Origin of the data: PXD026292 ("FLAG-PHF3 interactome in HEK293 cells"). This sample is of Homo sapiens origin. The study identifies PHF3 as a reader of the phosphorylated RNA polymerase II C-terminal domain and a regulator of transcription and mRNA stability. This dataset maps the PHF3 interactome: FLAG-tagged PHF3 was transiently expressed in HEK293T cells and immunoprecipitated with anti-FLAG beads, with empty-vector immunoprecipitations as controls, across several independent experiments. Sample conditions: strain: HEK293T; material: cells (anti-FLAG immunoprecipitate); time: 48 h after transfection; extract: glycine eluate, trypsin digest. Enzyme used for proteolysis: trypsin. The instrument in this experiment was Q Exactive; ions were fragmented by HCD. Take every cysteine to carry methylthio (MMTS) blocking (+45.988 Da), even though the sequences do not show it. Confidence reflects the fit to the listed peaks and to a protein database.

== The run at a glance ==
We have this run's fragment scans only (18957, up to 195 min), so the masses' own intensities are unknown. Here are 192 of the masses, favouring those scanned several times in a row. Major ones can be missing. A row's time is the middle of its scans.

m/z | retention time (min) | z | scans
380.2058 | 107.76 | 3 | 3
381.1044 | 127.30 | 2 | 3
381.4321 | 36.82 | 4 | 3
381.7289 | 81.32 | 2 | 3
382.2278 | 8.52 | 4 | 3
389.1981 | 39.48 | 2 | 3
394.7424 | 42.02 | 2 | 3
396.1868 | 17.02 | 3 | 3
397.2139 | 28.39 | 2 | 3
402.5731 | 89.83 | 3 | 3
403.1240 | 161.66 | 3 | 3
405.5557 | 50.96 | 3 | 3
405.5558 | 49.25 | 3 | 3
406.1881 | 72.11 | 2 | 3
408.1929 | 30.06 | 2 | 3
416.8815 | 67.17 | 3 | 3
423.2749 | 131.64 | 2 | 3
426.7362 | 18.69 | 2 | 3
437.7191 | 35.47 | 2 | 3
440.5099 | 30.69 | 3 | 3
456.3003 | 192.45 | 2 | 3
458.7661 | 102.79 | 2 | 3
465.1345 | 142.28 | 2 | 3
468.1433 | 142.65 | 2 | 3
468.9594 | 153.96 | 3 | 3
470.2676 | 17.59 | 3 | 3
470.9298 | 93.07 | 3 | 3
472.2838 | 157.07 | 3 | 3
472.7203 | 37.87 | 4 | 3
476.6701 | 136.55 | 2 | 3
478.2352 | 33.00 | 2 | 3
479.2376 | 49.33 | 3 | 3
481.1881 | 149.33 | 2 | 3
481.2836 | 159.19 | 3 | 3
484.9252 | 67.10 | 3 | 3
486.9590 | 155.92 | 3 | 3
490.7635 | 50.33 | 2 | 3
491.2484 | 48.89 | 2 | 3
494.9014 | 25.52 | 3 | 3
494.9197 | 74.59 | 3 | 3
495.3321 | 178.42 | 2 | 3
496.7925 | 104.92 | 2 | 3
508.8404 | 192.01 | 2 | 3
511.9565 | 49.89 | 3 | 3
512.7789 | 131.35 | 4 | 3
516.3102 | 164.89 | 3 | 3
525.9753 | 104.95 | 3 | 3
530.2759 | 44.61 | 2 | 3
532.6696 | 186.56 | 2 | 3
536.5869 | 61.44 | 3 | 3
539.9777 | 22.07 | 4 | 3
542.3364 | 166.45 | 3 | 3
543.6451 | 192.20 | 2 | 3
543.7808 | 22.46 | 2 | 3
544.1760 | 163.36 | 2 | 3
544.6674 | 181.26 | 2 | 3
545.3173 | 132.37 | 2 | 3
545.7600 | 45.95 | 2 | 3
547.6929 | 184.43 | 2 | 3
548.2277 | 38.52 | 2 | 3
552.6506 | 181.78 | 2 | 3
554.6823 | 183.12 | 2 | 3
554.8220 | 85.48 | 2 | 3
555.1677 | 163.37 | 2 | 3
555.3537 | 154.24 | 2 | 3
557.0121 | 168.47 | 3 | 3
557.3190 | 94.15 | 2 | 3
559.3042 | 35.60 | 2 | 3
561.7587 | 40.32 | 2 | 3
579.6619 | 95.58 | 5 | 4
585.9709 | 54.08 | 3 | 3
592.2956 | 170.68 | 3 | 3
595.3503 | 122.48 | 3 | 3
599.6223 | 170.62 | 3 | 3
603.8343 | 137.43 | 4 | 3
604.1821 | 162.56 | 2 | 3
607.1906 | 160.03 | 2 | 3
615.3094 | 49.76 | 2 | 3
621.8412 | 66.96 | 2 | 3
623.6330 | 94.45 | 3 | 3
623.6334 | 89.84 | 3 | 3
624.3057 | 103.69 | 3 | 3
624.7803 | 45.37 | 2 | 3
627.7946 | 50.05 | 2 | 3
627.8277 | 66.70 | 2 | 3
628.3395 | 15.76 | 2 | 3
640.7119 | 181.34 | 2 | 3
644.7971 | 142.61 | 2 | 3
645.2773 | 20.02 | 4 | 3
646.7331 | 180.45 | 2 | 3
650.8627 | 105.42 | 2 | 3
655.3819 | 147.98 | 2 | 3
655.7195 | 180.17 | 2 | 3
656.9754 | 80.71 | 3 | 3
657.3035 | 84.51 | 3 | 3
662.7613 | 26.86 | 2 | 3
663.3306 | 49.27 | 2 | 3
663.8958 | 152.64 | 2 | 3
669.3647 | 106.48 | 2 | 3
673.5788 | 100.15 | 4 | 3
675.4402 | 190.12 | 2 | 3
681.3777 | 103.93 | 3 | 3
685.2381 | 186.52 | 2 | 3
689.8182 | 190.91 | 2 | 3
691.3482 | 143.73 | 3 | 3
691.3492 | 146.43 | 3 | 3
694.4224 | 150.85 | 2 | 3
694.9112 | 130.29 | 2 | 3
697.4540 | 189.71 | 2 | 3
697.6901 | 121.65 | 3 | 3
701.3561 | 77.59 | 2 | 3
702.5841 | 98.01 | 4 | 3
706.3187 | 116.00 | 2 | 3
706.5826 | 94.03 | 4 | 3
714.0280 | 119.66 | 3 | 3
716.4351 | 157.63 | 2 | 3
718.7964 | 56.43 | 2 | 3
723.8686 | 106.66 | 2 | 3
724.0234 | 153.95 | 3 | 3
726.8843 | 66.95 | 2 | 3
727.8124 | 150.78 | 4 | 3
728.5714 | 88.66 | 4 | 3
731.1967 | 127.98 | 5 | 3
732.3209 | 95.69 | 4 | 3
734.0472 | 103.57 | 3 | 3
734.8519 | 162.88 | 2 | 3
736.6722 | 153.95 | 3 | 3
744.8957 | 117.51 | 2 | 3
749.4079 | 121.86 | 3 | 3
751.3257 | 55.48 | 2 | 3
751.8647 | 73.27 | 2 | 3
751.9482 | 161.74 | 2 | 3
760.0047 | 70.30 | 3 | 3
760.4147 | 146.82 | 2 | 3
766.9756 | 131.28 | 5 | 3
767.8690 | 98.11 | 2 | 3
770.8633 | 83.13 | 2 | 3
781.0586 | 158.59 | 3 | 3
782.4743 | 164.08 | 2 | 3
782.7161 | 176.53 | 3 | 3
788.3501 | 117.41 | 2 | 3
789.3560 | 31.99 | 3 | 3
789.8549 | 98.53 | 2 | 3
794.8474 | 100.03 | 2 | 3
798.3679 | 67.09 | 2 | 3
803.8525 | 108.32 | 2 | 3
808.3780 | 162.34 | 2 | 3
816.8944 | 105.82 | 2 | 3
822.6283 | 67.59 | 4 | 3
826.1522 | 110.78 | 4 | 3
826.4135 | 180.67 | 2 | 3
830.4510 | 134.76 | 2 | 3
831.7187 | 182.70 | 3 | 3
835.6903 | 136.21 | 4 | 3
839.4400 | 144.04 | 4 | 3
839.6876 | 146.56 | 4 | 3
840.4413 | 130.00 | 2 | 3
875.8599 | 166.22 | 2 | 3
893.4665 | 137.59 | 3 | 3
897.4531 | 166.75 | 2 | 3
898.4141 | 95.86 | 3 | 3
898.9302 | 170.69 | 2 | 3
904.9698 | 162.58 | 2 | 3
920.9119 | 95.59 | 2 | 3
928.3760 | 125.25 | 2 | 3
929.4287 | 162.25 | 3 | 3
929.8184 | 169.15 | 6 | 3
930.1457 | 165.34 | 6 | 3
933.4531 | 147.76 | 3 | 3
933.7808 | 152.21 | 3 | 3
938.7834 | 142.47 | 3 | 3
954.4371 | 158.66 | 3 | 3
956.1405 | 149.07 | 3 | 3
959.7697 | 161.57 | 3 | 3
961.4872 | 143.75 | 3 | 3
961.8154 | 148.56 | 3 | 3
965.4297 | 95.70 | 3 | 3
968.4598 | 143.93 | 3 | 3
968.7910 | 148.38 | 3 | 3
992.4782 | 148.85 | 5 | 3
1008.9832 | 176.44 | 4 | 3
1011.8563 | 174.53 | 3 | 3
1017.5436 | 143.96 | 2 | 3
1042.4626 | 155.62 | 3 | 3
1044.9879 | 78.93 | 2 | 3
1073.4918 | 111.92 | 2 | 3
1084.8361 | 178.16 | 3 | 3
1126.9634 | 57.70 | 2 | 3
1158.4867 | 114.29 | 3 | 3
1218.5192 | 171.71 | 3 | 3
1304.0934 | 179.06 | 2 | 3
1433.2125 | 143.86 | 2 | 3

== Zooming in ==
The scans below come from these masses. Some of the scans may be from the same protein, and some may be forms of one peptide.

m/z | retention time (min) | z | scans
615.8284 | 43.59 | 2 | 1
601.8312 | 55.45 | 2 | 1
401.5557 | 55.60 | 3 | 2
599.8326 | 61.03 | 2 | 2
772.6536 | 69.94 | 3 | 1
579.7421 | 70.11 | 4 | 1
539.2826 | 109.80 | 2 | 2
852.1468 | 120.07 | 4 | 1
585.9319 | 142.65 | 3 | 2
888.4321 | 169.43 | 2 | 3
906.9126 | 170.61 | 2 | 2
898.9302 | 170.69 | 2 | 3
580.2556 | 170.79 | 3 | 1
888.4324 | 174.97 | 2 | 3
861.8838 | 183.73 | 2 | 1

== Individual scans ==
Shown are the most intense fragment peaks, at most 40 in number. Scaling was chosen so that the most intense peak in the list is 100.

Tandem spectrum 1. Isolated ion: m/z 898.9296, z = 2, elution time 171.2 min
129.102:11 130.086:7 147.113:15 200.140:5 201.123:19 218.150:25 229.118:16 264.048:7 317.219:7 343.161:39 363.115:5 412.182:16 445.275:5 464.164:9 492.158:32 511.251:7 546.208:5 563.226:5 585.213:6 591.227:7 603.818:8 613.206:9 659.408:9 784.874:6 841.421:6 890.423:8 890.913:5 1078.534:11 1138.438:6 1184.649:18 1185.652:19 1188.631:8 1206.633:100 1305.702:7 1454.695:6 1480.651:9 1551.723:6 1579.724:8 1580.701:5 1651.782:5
Possible peptides:
1. DLNCVPEIADTLGAVAK plus a sodium ion in place of a proton (+21.982 Da), site not determined (confidence 0.90)
Protein: Protein arginine N-methyltransferase 5 (PRMT5, O14744)
Ion assignments: y12 = 1206.63 | b3 = 343.16 | b4 = 492.16 | y2 = 218.15 | a2 = 201.12 | b2 = 229.12 | y1 = 147.11 | y1-H2O = 129.10 | a4 = 464.16 | y7 = 659.41 | b14 = 1480.65 | precursor-NH3^2 = 890.42 | y12^2 = 603.82 | y12-H2O = 1188.63 | b15 = 1579.72 | y3 = 317.22 | y1-NH3 = 130.09 | internal-NC = 264.05 | y13 = 1305.70 | b5 = 591.23 | y16^2 = 841.42 | y15^2 = 784.87 | y14 = 1454.70 | y15-NH3 = 1551.72 | y2-H2O = 200.14 | internal-NCV = 363.12 | y5 = 445.28

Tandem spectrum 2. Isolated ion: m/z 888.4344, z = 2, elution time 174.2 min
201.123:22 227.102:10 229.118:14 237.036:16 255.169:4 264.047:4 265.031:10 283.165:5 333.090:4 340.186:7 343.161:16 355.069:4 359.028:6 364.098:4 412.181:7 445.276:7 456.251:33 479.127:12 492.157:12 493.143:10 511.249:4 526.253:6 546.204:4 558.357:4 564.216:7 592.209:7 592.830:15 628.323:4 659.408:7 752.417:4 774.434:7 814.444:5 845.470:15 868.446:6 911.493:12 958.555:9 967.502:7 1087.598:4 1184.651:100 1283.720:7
Compared with scan 1, this peptide measures about 20.99 Da lighter. The peaks in common include scan 1's b2, y5 and y7.
Possible peptides:
1. DLN(+0.98)CVPEIADTLGAVAK (confidence 0.75)
2. DLNCVPEIADTLGAVAK via the M+1 peak (confidence 0.20)
Protein: Protein arginine N-methyltransferase 5 (PRMT5, O14744)
Ion assignments for the first candidate: y12 = 1184.65 | a2 = 201.12 | internal-N(+0.98)C-CO = 237.04 | y12^2 = 592.83 | y9 = 845.47 | b2 = 229.12 | b4 = 493.14 | internal-N(+0.98)C = 265.03 | internal-PE = 227.10 | y10 = 958.56 | y7 = 659.41 | b5 = 592.21 | y5 = 445.28 | internal-PEI = 340.19 | a5 = 564.22 | y8 = 774.43 | y13 = 1283.72 | internal-PEIAD = 526.25 | internal-N(+0.98)CV = 364.10 | y11 = 1087.60 | y6 = 558.36

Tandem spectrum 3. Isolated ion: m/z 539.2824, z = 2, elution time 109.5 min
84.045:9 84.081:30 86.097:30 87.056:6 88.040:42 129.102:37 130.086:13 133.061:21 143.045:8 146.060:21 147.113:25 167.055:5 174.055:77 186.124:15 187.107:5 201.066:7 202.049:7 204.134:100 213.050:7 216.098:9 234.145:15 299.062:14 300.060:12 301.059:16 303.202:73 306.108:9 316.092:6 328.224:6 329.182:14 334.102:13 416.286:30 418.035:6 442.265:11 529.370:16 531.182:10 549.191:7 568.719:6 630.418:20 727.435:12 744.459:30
Possible peptides:
1. DW(+31.99)NTLIVGK (confidence 0.90)
Protein: Protein arginine N-methyltransferase 5 (PRMT5, O14744)
Ion assignments: y2 = 204.13 | y3 = 303.20 | a1 = 88.04 | y1-H2O = 129.10 | imm. L/I = 86.10 | y4 = 416.29 | y7 = 744.46 | imm. K-NH3 = 84.08 | y1 = 147.11 | y6 = 630.42 | y5 = 529.37 | y2-H2O = 186.12 | internal-NTL = 329.18 | b2 = 334.10 | y1-NH3 = 130.09 | y7-NH3 = 727.44 | internal-NTLI = 442.27 | b4-H2O = 531.18 | internal-NT = 216.10 | a2 = 306.11 | b4 = 549.19 | imm. N = 87.06 | b2-H2O = 316.09 | internal-TLI = 328.22 | y2-NH3 = 187.11

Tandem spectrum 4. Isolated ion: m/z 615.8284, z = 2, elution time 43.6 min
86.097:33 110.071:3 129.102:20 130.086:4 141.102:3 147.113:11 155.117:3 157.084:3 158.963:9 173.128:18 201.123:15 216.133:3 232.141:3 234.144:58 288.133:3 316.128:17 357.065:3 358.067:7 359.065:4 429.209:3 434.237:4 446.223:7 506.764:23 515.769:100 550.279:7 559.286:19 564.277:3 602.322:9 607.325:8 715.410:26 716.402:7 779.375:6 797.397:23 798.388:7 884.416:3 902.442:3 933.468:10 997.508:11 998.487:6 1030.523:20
Possible peptides:
1. LSPW(+31.99)IRPDSK (confidence 0.90)
Protein: Protein arginine N-methyltransferase 5 (PRMT5, O14744)
Ion assignments: y8^2 = 515.77 | y2 = 234.14 | imm. L/I = 86.10 | y6 = 715.41 | internal-PW(+31.99)IRPD = 797.40 | y8-H2O^2 = 506.76 | y1-H2O = 129.10 | y8 = 1030.52 | y9^2 = 559.29 | a2 = 173.13 | internal-PW(+31.99) = 316.13 | b2 = 201.12 | y1 = 147.11 | b8 = 997.51 | y7 = 933.47 | y5 = 602.32 | y9-H2O^2 = 550.28 | y4 = 446.22 | y1-NH3 = 130.09 | y2-H2O = 216.13 | internal-PW(+31.99)I = 429.21 | internal-PW(+31.99)-CO = 288.13

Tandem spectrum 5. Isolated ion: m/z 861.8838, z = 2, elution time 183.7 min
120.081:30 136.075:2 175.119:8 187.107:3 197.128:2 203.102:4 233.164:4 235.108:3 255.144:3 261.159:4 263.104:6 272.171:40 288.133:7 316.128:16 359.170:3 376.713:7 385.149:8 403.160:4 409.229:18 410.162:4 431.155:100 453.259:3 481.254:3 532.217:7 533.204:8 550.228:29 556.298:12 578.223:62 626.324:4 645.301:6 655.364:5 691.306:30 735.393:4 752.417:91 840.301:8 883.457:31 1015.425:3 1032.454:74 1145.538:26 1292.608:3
Possible peptides:
1. (-17.03)-QGFDFLCMPVFHPR (confidence 0.99)
Protein: Protein arginine N-methyltransferase 5 (PRMT5, O14744)
Ion assignments: b4 = 431.16 | y6 = 752.42 | y8 = 1032.45 | b5 = 578.22 | y2 = 272.17 | y7 = 883.46 | b6 = 691.31 | imm. F = 120.08 | a5 = 550.23 | y9 = 1145.54 | y3 = 409.23 | b3 = 316.13 | y4 = 556.30 | b7 = 840.30 | y1 = 175.12 | a3 = 288.13 | internal-FD = 263.10 | y5 = 655.36 | a4 = 403.16 | internal-FL = 261.16 | y6-NH3 = 735.39 | internal-FL-CO = 233.16 | internal-FD-CO = 235.11 | internal-PVFH = 481.25 | y10 = 1292.61 | y2-NH3 = 255.14 | y8-NH3 = 1015.43 | internal-PV = 197.13

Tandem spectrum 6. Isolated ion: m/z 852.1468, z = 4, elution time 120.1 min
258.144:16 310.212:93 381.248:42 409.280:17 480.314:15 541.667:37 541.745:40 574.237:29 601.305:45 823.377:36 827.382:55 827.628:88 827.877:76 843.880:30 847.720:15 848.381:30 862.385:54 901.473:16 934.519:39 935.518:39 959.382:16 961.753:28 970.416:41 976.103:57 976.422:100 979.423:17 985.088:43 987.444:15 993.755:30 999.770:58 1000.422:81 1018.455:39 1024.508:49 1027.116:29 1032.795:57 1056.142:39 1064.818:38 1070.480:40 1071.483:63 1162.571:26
Possible peptides:
1. VPLVAPEDLRDDIIENAPTTHTEEYSGEEK and a calcium ion in place of two protons (+37.947 Da), position not fixed by the fragments (confidence 0.40)
2. none of these (confidence 0.60)
Protein: Protein arginine N-methyltransferase 5 (PRMT5, O14744), if the peptide is right
Ion assignments: b3 = 310.21 | y29^4 isotope = 827.63 | y29^4 2nd isotope = 827.88 | y26^3 = 999.77 | y27^3 = 1032.80 | y25^3 = 976.10 | y29^4 = 827.38 | y22^3 = 862.39 | internal-PLVA = 381.25 | y8 = 970.42 | y28^3 = 1070.48 | b9 isotope = 935.52 | b9 = 934.52 | b4 = 409.28 | y2-H2O = 258.14 | b5 = 480.31

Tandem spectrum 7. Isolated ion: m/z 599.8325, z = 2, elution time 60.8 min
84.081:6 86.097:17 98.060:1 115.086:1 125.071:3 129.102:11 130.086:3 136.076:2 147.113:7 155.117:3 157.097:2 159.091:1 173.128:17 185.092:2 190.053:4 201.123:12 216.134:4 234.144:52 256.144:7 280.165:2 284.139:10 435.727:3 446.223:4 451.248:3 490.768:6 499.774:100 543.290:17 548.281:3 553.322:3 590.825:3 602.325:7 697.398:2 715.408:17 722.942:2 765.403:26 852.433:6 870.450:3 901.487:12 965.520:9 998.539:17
Relative to scan 4, this peptide measures about 31.99 Da lighter. Shared peaks include that scan's b2, y1, y2, y4, y5 and y6. Moved by the same mass, divided by the ion's charge: scan 4's b8 to 965.52, y7 to 901.49, y8 to 998.54, y8^2 to 499.77, y9^2 to 543.29.
Possible peptides:
1. LSPWIRPDSK (confidence 0.99)
Protein: Protein arginine N-methyltransferase 5 (PRMT5, O14744)
Ion assignments: y8^2 = 499.77 | y2 = 234.14 | internal-PWIRPD = 765.40 | y9^2 = 543.29 | y8 = 998.54 | imm. L/I = 86.10 | a2 = 173.13 | y6 = 715.41 | b2 = 201.12 | y7 = 901.49 | y1-H2O = 129.10 | internal-PW = 284.14 | b8 = 965.52 | internal-PW-CO = 256.14 | y5 = 602.33 | y1 = 147.11 | imm. K-NH3 = 84.08 | y8-H2O^2 = 490.77 | y2-H2O = 216.13 | y4 = 446.22 | y7^2 = 451.25 | y1-NH3 = 130.09 | precursor-H2O^2 = 590.83 | internal-PWIR = 553.32 | internal-SP-CO = 157.10 | b3-H2O = 280.17 | internal-SP = 185.09 | y6-H2O = 697.40 | imm. W = 159.09

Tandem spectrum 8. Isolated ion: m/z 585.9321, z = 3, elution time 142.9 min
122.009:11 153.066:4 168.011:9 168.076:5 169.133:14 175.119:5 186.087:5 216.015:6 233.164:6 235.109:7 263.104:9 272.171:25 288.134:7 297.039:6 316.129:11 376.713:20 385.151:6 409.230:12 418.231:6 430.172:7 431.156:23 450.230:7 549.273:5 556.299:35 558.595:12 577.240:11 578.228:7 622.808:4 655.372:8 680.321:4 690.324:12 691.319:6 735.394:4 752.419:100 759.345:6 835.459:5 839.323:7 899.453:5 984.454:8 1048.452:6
Against scan 5, this peptide measures about 33.02 Da heavier. Shared peaks include scan 5's y1, y2, y3, y4, y5 and y6.
Possible peptides:
1. QGFDFLCM(+15.99)PVFHPR (confidence 0.99)
Protein: Protein arginine N-methyltransferase 5 (PRMT5, O14744)
Ion assignments: y6 = 752.42 | y4 = 556.30 | y2 = 272.17 | b4-NH3 = 431.16 | y6^2 = 376.71 | y3 = 409.23 | b6-H2O = 690.32 | b3-NH3 = 316.13 | b5-H2O = 577.24 | internal-FD = 263.10 | y5 = 655.37 | y8-CH4SO = 984.45 | b4-H2O = 430.17 | b7-H2O = 839.32 | internal-FD-CO = 235.11 | y7^2 = 450.23 | b5-NH3 = 578.23 | internal-CM(+15.99) = 297.04 | y7-CH4SO^2 = 418.23 | y8 = 1048.45 | b2 = 186.09 | y1 = 175.12 | y7-CH4SO = 835.46 | b2-H2O = 168.08 | y7 = 899.45 | y6-NH3 = 735.39

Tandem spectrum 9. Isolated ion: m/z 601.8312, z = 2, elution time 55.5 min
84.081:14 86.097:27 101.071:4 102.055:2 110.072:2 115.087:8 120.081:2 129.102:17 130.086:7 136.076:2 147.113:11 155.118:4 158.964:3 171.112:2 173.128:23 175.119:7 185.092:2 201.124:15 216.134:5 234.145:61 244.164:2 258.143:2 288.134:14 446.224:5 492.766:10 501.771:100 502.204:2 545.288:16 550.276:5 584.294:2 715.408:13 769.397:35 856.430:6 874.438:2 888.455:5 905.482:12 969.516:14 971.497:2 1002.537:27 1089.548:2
Relative to scan 7, this peptide measures about 4.00 Da heavier. The peaks in common include that scan's b2, y1, y2, y4 and y6. Moved by the same mass, divided by the ion's charge: that scan's b8 to 969.52, y7 to 905.48, y8 to 1002.54, y8^2 to 501.77, y9^2 to 545.29.
Possible peptides:
1. LSPW(+3.99)IRPDSK (confidence 0.90)
Protein: Protein arginine N-methyltransferase 5 (PRMT5, O14744)
Ion assignments: y8^2 = 501.77 | y2 = 234.15 | internal-PW(+3.99)IRPD = 769.40 | imm. L/I = 86.10 | y8 = 1002.54 | a2 = 173.13 | y1-H2O = 129.10 | y9^2 = 545.29 | b2 = 201.12 | internal-PW(+3.99) = 288.13 | b8 = 969.52 | imm. K-NH3 = 84.08 | y6 = 715.41 | y7 = 905.48 | y1 = 147.11 | y8-H2O^2 = 492.77 | y1-NH3 = 130.09 | y7-NH3 = 888.46 | y2-H2O = 216.13 | y4 = 446.22 | internal-SP = 185.09

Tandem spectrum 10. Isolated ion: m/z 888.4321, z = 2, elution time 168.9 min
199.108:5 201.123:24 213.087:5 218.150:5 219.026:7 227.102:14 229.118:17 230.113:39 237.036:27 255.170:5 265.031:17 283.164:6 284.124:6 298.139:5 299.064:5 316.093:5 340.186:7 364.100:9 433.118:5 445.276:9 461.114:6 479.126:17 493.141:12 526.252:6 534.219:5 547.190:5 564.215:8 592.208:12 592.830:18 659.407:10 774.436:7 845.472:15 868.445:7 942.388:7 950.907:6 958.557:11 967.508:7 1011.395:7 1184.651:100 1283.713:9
Compared with scan 1, this peptide measures about 21.00 Da lighter. Recurring here: scan 1's b2, y2, y5 and y7.
Possible peptides:
1. DLN(+0.98)CVPEIADTLGAVAK (confidence 0.99)
Protein: Protein arginine N-methyltransferase 5 (PRMT5, O14744)
Ion assignments: y12 = 1184.65 | internal-N(+0.98)C-CO = 237.04 | a2 = 201.12 | y12^2 = 592.83 | b2 = 229.12 | internal-N(+0.98)C = 265.03 | y9 = 845.47 | internal-PE = 227.10 | b4 = 493.14 | b5 = 592.21 | y10 = 958.56 | y7 = 659.41 | internal-N(+0.98)CV = 364.10 | y13 = 1283.71 | y5 = 445.28 | a5 = 564.22 | y8 = 774.44 | internal-PEI = 340.19 | internal-PEIAD = 526.25 | y2 = 218.15 | internal-PE-CO = 199.11

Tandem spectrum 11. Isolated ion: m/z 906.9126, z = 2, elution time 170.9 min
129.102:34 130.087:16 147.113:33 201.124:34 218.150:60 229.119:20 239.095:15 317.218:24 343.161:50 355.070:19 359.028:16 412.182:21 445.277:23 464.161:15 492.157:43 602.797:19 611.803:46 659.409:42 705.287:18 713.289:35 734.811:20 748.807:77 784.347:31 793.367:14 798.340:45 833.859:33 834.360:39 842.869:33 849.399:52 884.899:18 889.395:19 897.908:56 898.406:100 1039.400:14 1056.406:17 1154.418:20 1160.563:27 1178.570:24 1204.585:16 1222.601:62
Against scan 1, this peptide measures about 15.97 Da heavier. Shared peaks include that scan's b2, b3, b4, y1, y2, y3, y5 and y7. Shifted by that mass, divided by the ion's charge: that scan's y12 to 1222.60, y12^2 to 611.80, y16^2 to 849.40.
Possible peptides:
1. DLNCVPEIADTLGAVAK and a calcium ion in place of two protons (+37.947 Da), position not fixed by the fragments (confidence 0.90)
Protein: Protein arginine N-methyltransferase 5 (PRMT5, O14744)
Ion assignments: precursor-NH3^2 = 898.41 | y12 = 1222.60 | y2 = 218.15 | precursor-H2O^2 = 897.91 | y16^2 = 849.40 | b3 = 343.16 | y12^2 = 611.80 | b4 = 492.16 | y7 = 659.41 | y1-H2O = 129.10 | a2 = 201.12 | y1 = 147.11 | y15-NH3^2 = 784.35 | y3 = 317.22 | y5 = 445.28 | b2 = 229.12 | b10 = 1154.42 | y12-H2O^2 = 602.80 | y1-NH3 = 130.09 | y12-H2O = 1204.59 | a4 = 464.16 | b9 = 1039.40

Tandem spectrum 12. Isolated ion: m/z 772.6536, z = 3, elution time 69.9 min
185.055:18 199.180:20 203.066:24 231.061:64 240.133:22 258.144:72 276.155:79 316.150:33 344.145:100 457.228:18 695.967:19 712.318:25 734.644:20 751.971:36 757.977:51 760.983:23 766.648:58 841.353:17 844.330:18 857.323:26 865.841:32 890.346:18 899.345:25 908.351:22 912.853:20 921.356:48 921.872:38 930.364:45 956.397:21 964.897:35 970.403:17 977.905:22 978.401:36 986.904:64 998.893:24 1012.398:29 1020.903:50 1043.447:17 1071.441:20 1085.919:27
Possible peptides: unknown

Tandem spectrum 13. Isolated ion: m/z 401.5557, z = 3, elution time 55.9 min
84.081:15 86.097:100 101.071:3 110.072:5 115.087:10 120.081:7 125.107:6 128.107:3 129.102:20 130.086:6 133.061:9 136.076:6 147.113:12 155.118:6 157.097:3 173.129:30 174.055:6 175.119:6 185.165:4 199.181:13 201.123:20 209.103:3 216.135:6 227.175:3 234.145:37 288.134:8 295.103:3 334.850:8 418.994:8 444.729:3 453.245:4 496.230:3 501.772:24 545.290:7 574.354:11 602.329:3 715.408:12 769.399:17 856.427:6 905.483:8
Same neutral mass as scan 9, at another charge and at about the same time. Shared peaks include scan 9's b2, y1, y2, y6, y7, y8^2 and y9^2.
Possible peptides:
1. LSPW(+3.99)IRPDSK (confidence 0.90)
Protein: Protein arginine N-methyltransferase 5 (PRMT5, O14744)
Ion assignments: imm. L/I = 86.10 | y2 = 234.15 | a2 = 173.13 | y8^2 = 501.77 | y1-H2O = 129.10 | b2 = 201.12 | internal-PW(+3.99)IRPD = 769.40 | imm. K-NH3 = 84.08 | y1 = 147.11 | y6 = 715.41 | y7 = 905.48 | y8^3 = 334.85 | internal-PW(+3.99) = 288.13 | y9^2 = 545.29 | y2-H2O = 216.14 | y1-NH3 = 130.09 | y7^2 = 453.25 | y5 = 602.33 | y7-NH3^2 = 444.73

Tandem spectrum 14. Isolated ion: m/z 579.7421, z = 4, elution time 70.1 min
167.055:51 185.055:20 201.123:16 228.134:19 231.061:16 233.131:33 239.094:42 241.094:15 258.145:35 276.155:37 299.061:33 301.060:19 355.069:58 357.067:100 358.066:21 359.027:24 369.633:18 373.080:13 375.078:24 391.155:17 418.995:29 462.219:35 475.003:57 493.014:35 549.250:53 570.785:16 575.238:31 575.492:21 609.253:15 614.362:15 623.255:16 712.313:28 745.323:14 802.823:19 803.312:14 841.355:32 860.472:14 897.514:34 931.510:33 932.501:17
Possible peptides:
1. DDIIENAPTTHTEEYSGEEK + a calcium ion in place of two protons (+37.947 Da) (site open) (confidence 0.40)
2. none of these (confidence 0.60)
Protein: Protein arginine N-methyltransferase 5 (PRMT5, O14744), if the peptide is right
Ion assignments: y5 = 549.25 | y2 = 276.16 | y4 = 462.22 | y2-H2O = 258.15 | y7 = 841.36 | precursor-H2O^4 = 575.24 | y6 = 712.31 | precursor-H2O^4 isotope = 575.49 | b14^2 = 802.82 | b11^2 = 623.26 | b2 = 231.06 | y13-H2O^2 = 745.32

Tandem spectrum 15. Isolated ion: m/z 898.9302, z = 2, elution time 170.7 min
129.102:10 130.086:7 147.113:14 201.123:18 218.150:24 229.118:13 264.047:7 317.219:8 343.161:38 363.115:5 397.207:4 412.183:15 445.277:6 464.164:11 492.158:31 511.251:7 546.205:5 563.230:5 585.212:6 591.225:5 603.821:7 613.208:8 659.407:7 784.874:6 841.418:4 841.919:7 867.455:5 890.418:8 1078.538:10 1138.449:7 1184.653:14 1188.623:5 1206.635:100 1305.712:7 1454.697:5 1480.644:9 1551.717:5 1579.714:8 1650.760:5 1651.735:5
The same precursor as scan 1. A modification may sit on another residue here, which would move the fragments between the two sites. Recurring here: that scan's y5, y7, y12, y12^2, y13, y14, y15^2 and y16^2.
Possible peptides:
1. DLNCVPEIADTLGAVAK, carrying a sodium ion in place of a proton (+21.982 Da) at an undetermined site (confidence 0.90)
Protein: Protein arginine N-methyltransferase 5 (PRMT5, O14744)
Ion assignments: y12 = 1206.64 | b3 = 343.16 | b4 = 492.16 | y2 = 218.15 | a2 = 201.12 | y1 = 147.11 | b2 = 229.12 | a4 = 464.16 | y1-H2O = 129.10 | b14 = 1480.64 | precursor-NH3^2 = 890.42 | b15 = 1579.71 | y3 = 317.22 | internal-NC = 264.05 | y7 = 659.41 | y1-NH3 = 130.09 | b10 = 1138.45 | y16^2 isotope = 841.92 | y13 = 1305.71 | y12^2 = 603.82 | y15^2 = 784.87 | y5 = 445.28 | b5 = 591.23 | y12-H2O = 1188.62 | y14 = 1454.70 | internal-NCV = 363.12 | y15-NH3 = 1551.72 | a5 = 563.23 | b16 = 1650.76 | y16^2 = 841.42

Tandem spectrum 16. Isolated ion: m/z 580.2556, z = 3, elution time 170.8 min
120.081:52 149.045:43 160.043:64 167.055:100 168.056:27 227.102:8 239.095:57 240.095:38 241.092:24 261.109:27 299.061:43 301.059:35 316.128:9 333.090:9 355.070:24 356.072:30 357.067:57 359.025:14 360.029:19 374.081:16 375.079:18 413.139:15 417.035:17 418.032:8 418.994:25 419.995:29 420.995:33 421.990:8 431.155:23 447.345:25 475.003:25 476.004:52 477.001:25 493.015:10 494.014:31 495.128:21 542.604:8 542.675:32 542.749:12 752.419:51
Compared with scan 5, this peptide measures about 15.99 Da heavier. Recurring here: that scan's b3, b4 and y6.
Possible peptides:
1. (-17.03)-QGFDFLCM(+15.99)PVFHPR (confidence 0.60)
2. none of these (confidence 0.40)
Protein: Protein arginine N-methyltransferase 5 (PRMT5, O14744), if the peptide is right
Ion assignments: imm. F = 120.08 | y6 = 752.42 | b4 = 431.16 | b4-H2O = 413.14 | b3 = 316.13

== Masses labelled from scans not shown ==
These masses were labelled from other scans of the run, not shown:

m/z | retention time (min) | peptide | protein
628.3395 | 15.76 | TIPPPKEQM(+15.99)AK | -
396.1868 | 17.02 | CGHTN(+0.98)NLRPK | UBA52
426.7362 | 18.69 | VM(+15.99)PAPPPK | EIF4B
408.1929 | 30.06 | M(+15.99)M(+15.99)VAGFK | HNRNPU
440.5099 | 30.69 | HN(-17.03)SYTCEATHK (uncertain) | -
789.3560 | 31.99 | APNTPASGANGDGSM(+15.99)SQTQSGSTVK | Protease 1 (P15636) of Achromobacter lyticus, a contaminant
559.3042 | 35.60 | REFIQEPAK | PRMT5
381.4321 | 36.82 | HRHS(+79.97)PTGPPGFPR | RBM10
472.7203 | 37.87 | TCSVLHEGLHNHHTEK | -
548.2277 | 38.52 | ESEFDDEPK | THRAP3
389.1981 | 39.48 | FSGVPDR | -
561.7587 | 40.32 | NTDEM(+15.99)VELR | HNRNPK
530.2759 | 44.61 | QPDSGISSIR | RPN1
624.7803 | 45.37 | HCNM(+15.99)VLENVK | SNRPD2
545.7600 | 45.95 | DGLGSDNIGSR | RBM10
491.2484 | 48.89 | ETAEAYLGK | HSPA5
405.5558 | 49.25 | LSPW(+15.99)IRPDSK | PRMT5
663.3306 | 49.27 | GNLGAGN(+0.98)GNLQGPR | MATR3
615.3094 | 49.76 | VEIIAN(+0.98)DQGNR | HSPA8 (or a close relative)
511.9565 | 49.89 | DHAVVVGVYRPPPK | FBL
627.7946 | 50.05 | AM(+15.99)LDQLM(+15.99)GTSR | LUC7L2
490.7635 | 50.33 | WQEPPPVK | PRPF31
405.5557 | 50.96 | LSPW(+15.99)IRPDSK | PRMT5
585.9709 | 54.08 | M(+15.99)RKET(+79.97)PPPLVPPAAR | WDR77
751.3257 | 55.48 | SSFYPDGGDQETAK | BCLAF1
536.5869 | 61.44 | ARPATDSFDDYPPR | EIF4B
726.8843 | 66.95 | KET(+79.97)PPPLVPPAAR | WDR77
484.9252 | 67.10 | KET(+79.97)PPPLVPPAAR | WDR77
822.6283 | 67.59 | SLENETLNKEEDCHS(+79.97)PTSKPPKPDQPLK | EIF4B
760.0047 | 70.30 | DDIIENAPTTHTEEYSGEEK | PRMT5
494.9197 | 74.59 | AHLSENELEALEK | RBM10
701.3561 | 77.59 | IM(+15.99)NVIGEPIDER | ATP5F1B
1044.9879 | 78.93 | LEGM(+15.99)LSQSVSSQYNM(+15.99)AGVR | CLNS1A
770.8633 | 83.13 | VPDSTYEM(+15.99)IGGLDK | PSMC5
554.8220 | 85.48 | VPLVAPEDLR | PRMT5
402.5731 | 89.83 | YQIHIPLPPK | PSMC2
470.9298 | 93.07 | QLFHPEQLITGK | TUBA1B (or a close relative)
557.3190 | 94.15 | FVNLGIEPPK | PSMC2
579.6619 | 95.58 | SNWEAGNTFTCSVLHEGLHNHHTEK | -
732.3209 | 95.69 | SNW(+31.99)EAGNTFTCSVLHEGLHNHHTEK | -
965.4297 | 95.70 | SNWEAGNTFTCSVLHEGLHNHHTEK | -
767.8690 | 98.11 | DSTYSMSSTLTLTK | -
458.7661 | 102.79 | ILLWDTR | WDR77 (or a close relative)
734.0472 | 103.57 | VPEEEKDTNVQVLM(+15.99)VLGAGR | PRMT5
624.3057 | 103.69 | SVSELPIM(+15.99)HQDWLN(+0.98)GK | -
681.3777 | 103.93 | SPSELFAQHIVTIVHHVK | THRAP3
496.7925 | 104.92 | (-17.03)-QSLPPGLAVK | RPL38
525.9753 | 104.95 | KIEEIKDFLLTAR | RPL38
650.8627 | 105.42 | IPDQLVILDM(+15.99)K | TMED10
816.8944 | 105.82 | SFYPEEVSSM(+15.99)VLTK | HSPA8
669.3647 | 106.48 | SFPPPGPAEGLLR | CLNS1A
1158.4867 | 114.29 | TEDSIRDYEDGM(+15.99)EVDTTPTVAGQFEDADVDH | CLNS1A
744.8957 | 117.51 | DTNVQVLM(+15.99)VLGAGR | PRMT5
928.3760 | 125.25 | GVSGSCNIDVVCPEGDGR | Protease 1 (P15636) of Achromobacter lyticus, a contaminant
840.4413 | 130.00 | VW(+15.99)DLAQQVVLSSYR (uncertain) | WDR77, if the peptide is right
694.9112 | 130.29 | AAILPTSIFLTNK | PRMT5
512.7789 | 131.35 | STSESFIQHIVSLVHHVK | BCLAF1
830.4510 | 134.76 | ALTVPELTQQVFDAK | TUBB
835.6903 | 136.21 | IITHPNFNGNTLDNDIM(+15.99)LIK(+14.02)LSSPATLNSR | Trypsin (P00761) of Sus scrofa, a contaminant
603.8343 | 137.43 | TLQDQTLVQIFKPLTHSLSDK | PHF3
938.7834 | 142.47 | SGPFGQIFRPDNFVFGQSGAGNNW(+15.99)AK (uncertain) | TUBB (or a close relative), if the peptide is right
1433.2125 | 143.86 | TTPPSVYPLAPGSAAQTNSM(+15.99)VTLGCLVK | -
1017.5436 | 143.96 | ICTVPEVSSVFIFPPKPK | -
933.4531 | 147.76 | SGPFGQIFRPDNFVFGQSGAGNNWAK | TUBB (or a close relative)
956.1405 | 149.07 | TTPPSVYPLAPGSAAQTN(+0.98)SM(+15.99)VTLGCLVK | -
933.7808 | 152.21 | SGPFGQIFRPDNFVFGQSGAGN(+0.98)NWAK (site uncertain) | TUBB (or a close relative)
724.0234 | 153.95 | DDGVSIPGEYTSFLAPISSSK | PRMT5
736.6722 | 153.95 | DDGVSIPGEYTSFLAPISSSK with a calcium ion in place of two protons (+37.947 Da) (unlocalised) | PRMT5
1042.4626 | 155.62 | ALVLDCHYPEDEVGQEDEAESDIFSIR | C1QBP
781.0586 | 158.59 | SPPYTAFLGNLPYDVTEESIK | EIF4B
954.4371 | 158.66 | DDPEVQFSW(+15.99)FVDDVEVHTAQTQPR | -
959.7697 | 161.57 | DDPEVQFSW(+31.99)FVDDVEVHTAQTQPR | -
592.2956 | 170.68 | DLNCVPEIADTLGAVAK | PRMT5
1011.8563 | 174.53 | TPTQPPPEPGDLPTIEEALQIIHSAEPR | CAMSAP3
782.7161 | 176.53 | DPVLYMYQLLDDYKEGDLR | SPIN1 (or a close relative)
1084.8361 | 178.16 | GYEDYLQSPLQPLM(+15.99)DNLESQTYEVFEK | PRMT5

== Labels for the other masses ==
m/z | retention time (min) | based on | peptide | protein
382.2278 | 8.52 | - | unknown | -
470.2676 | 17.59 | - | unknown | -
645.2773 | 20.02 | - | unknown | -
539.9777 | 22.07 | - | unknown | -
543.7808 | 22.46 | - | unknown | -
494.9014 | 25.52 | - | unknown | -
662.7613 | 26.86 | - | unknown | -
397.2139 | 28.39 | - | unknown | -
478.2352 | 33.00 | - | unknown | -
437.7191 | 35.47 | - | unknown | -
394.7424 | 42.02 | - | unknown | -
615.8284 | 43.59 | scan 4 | LSPW(+31.99)IRPDSK | PRMT5
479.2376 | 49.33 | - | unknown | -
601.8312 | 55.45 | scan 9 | LSPW(+3.99)IRPDSK | PRMT5
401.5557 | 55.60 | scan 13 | LSPW(+3.99)IRPDSK | PRMT5
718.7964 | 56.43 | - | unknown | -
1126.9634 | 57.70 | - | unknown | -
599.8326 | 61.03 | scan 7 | LSPWIRPDSK | PRMT5
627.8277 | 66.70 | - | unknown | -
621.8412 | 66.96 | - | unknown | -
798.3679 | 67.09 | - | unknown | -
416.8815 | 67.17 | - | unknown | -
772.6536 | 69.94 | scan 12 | unknown | -
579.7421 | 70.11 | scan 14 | DDIIENAPTTHTEEYSGEEK and a calcium ion in place of two protons (+37.947 Da), position not fixed by the fragments (only a guess) | PRMT5, if the peptide is right
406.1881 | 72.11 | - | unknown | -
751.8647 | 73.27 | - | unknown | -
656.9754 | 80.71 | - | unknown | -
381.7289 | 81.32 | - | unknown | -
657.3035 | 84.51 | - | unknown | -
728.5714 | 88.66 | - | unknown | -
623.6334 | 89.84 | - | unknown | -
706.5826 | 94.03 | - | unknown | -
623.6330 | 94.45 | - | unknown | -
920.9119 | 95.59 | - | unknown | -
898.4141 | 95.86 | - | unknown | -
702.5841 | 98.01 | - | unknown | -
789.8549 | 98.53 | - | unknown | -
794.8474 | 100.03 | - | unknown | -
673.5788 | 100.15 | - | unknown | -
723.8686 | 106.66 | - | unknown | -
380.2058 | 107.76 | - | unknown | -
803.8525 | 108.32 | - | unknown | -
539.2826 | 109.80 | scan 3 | DW(+31.99)NTLIVGK | PRMT5
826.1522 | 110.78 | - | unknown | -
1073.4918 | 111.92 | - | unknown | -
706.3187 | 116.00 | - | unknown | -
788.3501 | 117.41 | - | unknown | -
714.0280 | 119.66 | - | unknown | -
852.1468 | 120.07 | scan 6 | VPLVAPEDLRDDIIENAPTTHTEEYSGEEK with a calcium ion in place of two protons (+37.947 Da); the site is not settled (only a guess) | PRMT5, if the peptide is right
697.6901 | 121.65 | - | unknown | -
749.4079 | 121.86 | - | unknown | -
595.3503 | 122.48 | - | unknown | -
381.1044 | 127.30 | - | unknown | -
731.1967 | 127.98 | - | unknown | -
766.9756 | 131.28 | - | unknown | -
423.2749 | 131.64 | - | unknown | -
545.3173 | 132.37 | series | likely a PEG-type polymer or detergent, one of a series with steps of C2H4O | -
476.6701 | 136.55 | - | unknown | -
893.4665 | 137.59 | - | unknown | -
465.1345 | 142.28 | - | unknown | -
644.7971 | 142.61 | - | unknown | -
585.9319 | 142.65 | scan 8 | QGFDFLCM(+15.99)PVFHPR | PRMT5
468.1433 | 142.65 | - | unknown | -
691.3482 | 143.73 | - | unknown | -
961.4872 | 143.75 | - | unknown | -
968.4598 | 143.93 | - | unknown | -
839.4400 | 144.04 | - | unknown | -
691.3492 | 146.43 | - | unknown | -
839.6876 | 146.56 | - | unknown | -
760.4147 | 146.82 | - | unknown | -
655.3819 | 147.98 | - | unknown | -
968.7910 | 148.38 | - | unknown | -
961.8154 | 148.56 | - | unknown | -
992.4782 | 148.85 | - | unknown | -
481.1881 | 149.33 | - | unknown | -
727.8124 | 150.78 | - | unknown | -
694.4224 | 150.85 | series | likely a PEG-type polymer or detergent, one of a series with steps of C2H4O | -
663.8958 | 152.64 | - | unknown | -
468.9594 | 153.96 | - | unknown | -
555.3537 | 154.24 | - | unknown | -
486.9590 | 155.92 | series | likely a PEG-type polymer or detergent, one of a series with steps of C2H4O | -
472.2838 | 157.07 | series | likely a PEG-type polymer or detergent, one of a series with steps of C2H4O | -
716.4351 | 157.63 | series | likely a PEG-type polymer or detergent, one of a series with steps of C2H4O | -
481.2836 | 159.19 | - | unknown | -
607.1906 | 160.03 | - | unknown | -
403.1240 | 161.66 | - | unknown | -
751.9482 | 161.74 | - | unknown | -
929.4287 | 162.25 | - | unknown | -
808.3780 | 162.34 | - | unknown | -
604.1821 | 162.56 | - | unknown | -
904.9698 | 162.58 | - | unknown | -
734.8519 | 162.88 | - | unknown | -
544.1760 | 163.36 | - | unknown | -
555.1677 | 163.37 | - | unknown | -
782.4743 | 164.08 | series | likely a PEG-type polymer or detergent, one of a series with steps of C2H4O | -
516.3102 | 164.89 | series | likely a PEG-type polymer or detergent, one of a series with steps of C2H4O | -
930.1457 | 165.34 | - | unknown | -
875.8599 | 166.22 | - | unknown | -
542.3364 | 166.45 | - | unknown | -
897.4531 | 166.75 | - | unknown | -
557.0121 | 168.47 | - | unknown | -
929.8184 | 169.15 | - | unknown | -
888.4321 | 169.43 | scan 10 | DLN(+0.98)CVPEIADTLGAVAK | PRMT5
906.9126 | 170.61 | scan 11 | DLNCVPEIADTLGAVAK plus a calcium ion in place of two protons (+37.947 Da), site not determined | PRMT5
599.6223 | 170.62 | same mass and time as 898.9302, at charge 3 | DLNCVPEIADTLGAVAK with a sodium ion in place of a proton (+21.982 Da) (unlocalised) | PRMT5
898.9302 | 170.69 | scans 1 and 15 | DLNCVPEIADTLGAVAK, carrying a sodium ion in place of a proton (+21.982 Da) at an undetermined site | PRMT5
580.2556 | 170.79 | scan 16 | (-17.03)-QGFDFLCM(+15.99)PVFHPR (uncertain) | PRMT5, if the peptide is right
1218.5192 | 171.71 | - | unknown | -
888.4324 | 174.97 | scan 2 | DLN(+0.98)CVPEIADTLGAVAK (uncertain) | PRMT5
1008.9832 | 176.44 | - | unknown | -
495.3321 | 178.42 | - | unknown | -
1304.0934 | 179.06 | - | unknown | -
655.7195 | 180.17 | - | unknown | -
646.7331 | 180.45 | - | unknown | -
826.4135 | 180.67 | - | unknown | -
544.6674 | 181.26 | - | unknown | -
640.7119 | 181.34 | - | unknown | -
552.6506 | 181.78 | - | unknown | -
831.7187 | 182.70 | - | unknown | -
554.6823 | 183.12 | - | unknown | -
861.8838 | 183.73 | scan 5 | (-17.03)-QGFDFLCMPVFHPR | PRMT5
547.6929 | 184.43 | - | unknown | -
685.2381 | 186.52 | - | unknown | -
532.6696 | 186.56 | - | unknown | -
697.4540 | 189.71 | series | likely a PEG-type polymer or detergent, one of a series with steps of C2H4O | -
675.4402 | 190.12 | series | likely a PEG-type polymer or detergent, one of a series with steps of C2H4O | -
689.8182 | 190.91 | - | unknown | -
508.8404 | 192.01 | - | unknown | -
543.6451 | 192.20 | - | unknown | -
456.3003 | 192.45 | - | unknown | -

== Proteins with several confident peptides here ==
- Scans 1, 2, 3, 4, 5, 7, 8, 9, 10, 11, 13 and 15: 4 peptides of Protein arginine N-methyltransferase 5 (PRMT5, O14744). These scans cover residues 19-49 and 77-95 of its 637 residues. Scans 6, 14 and 16 may belong here too.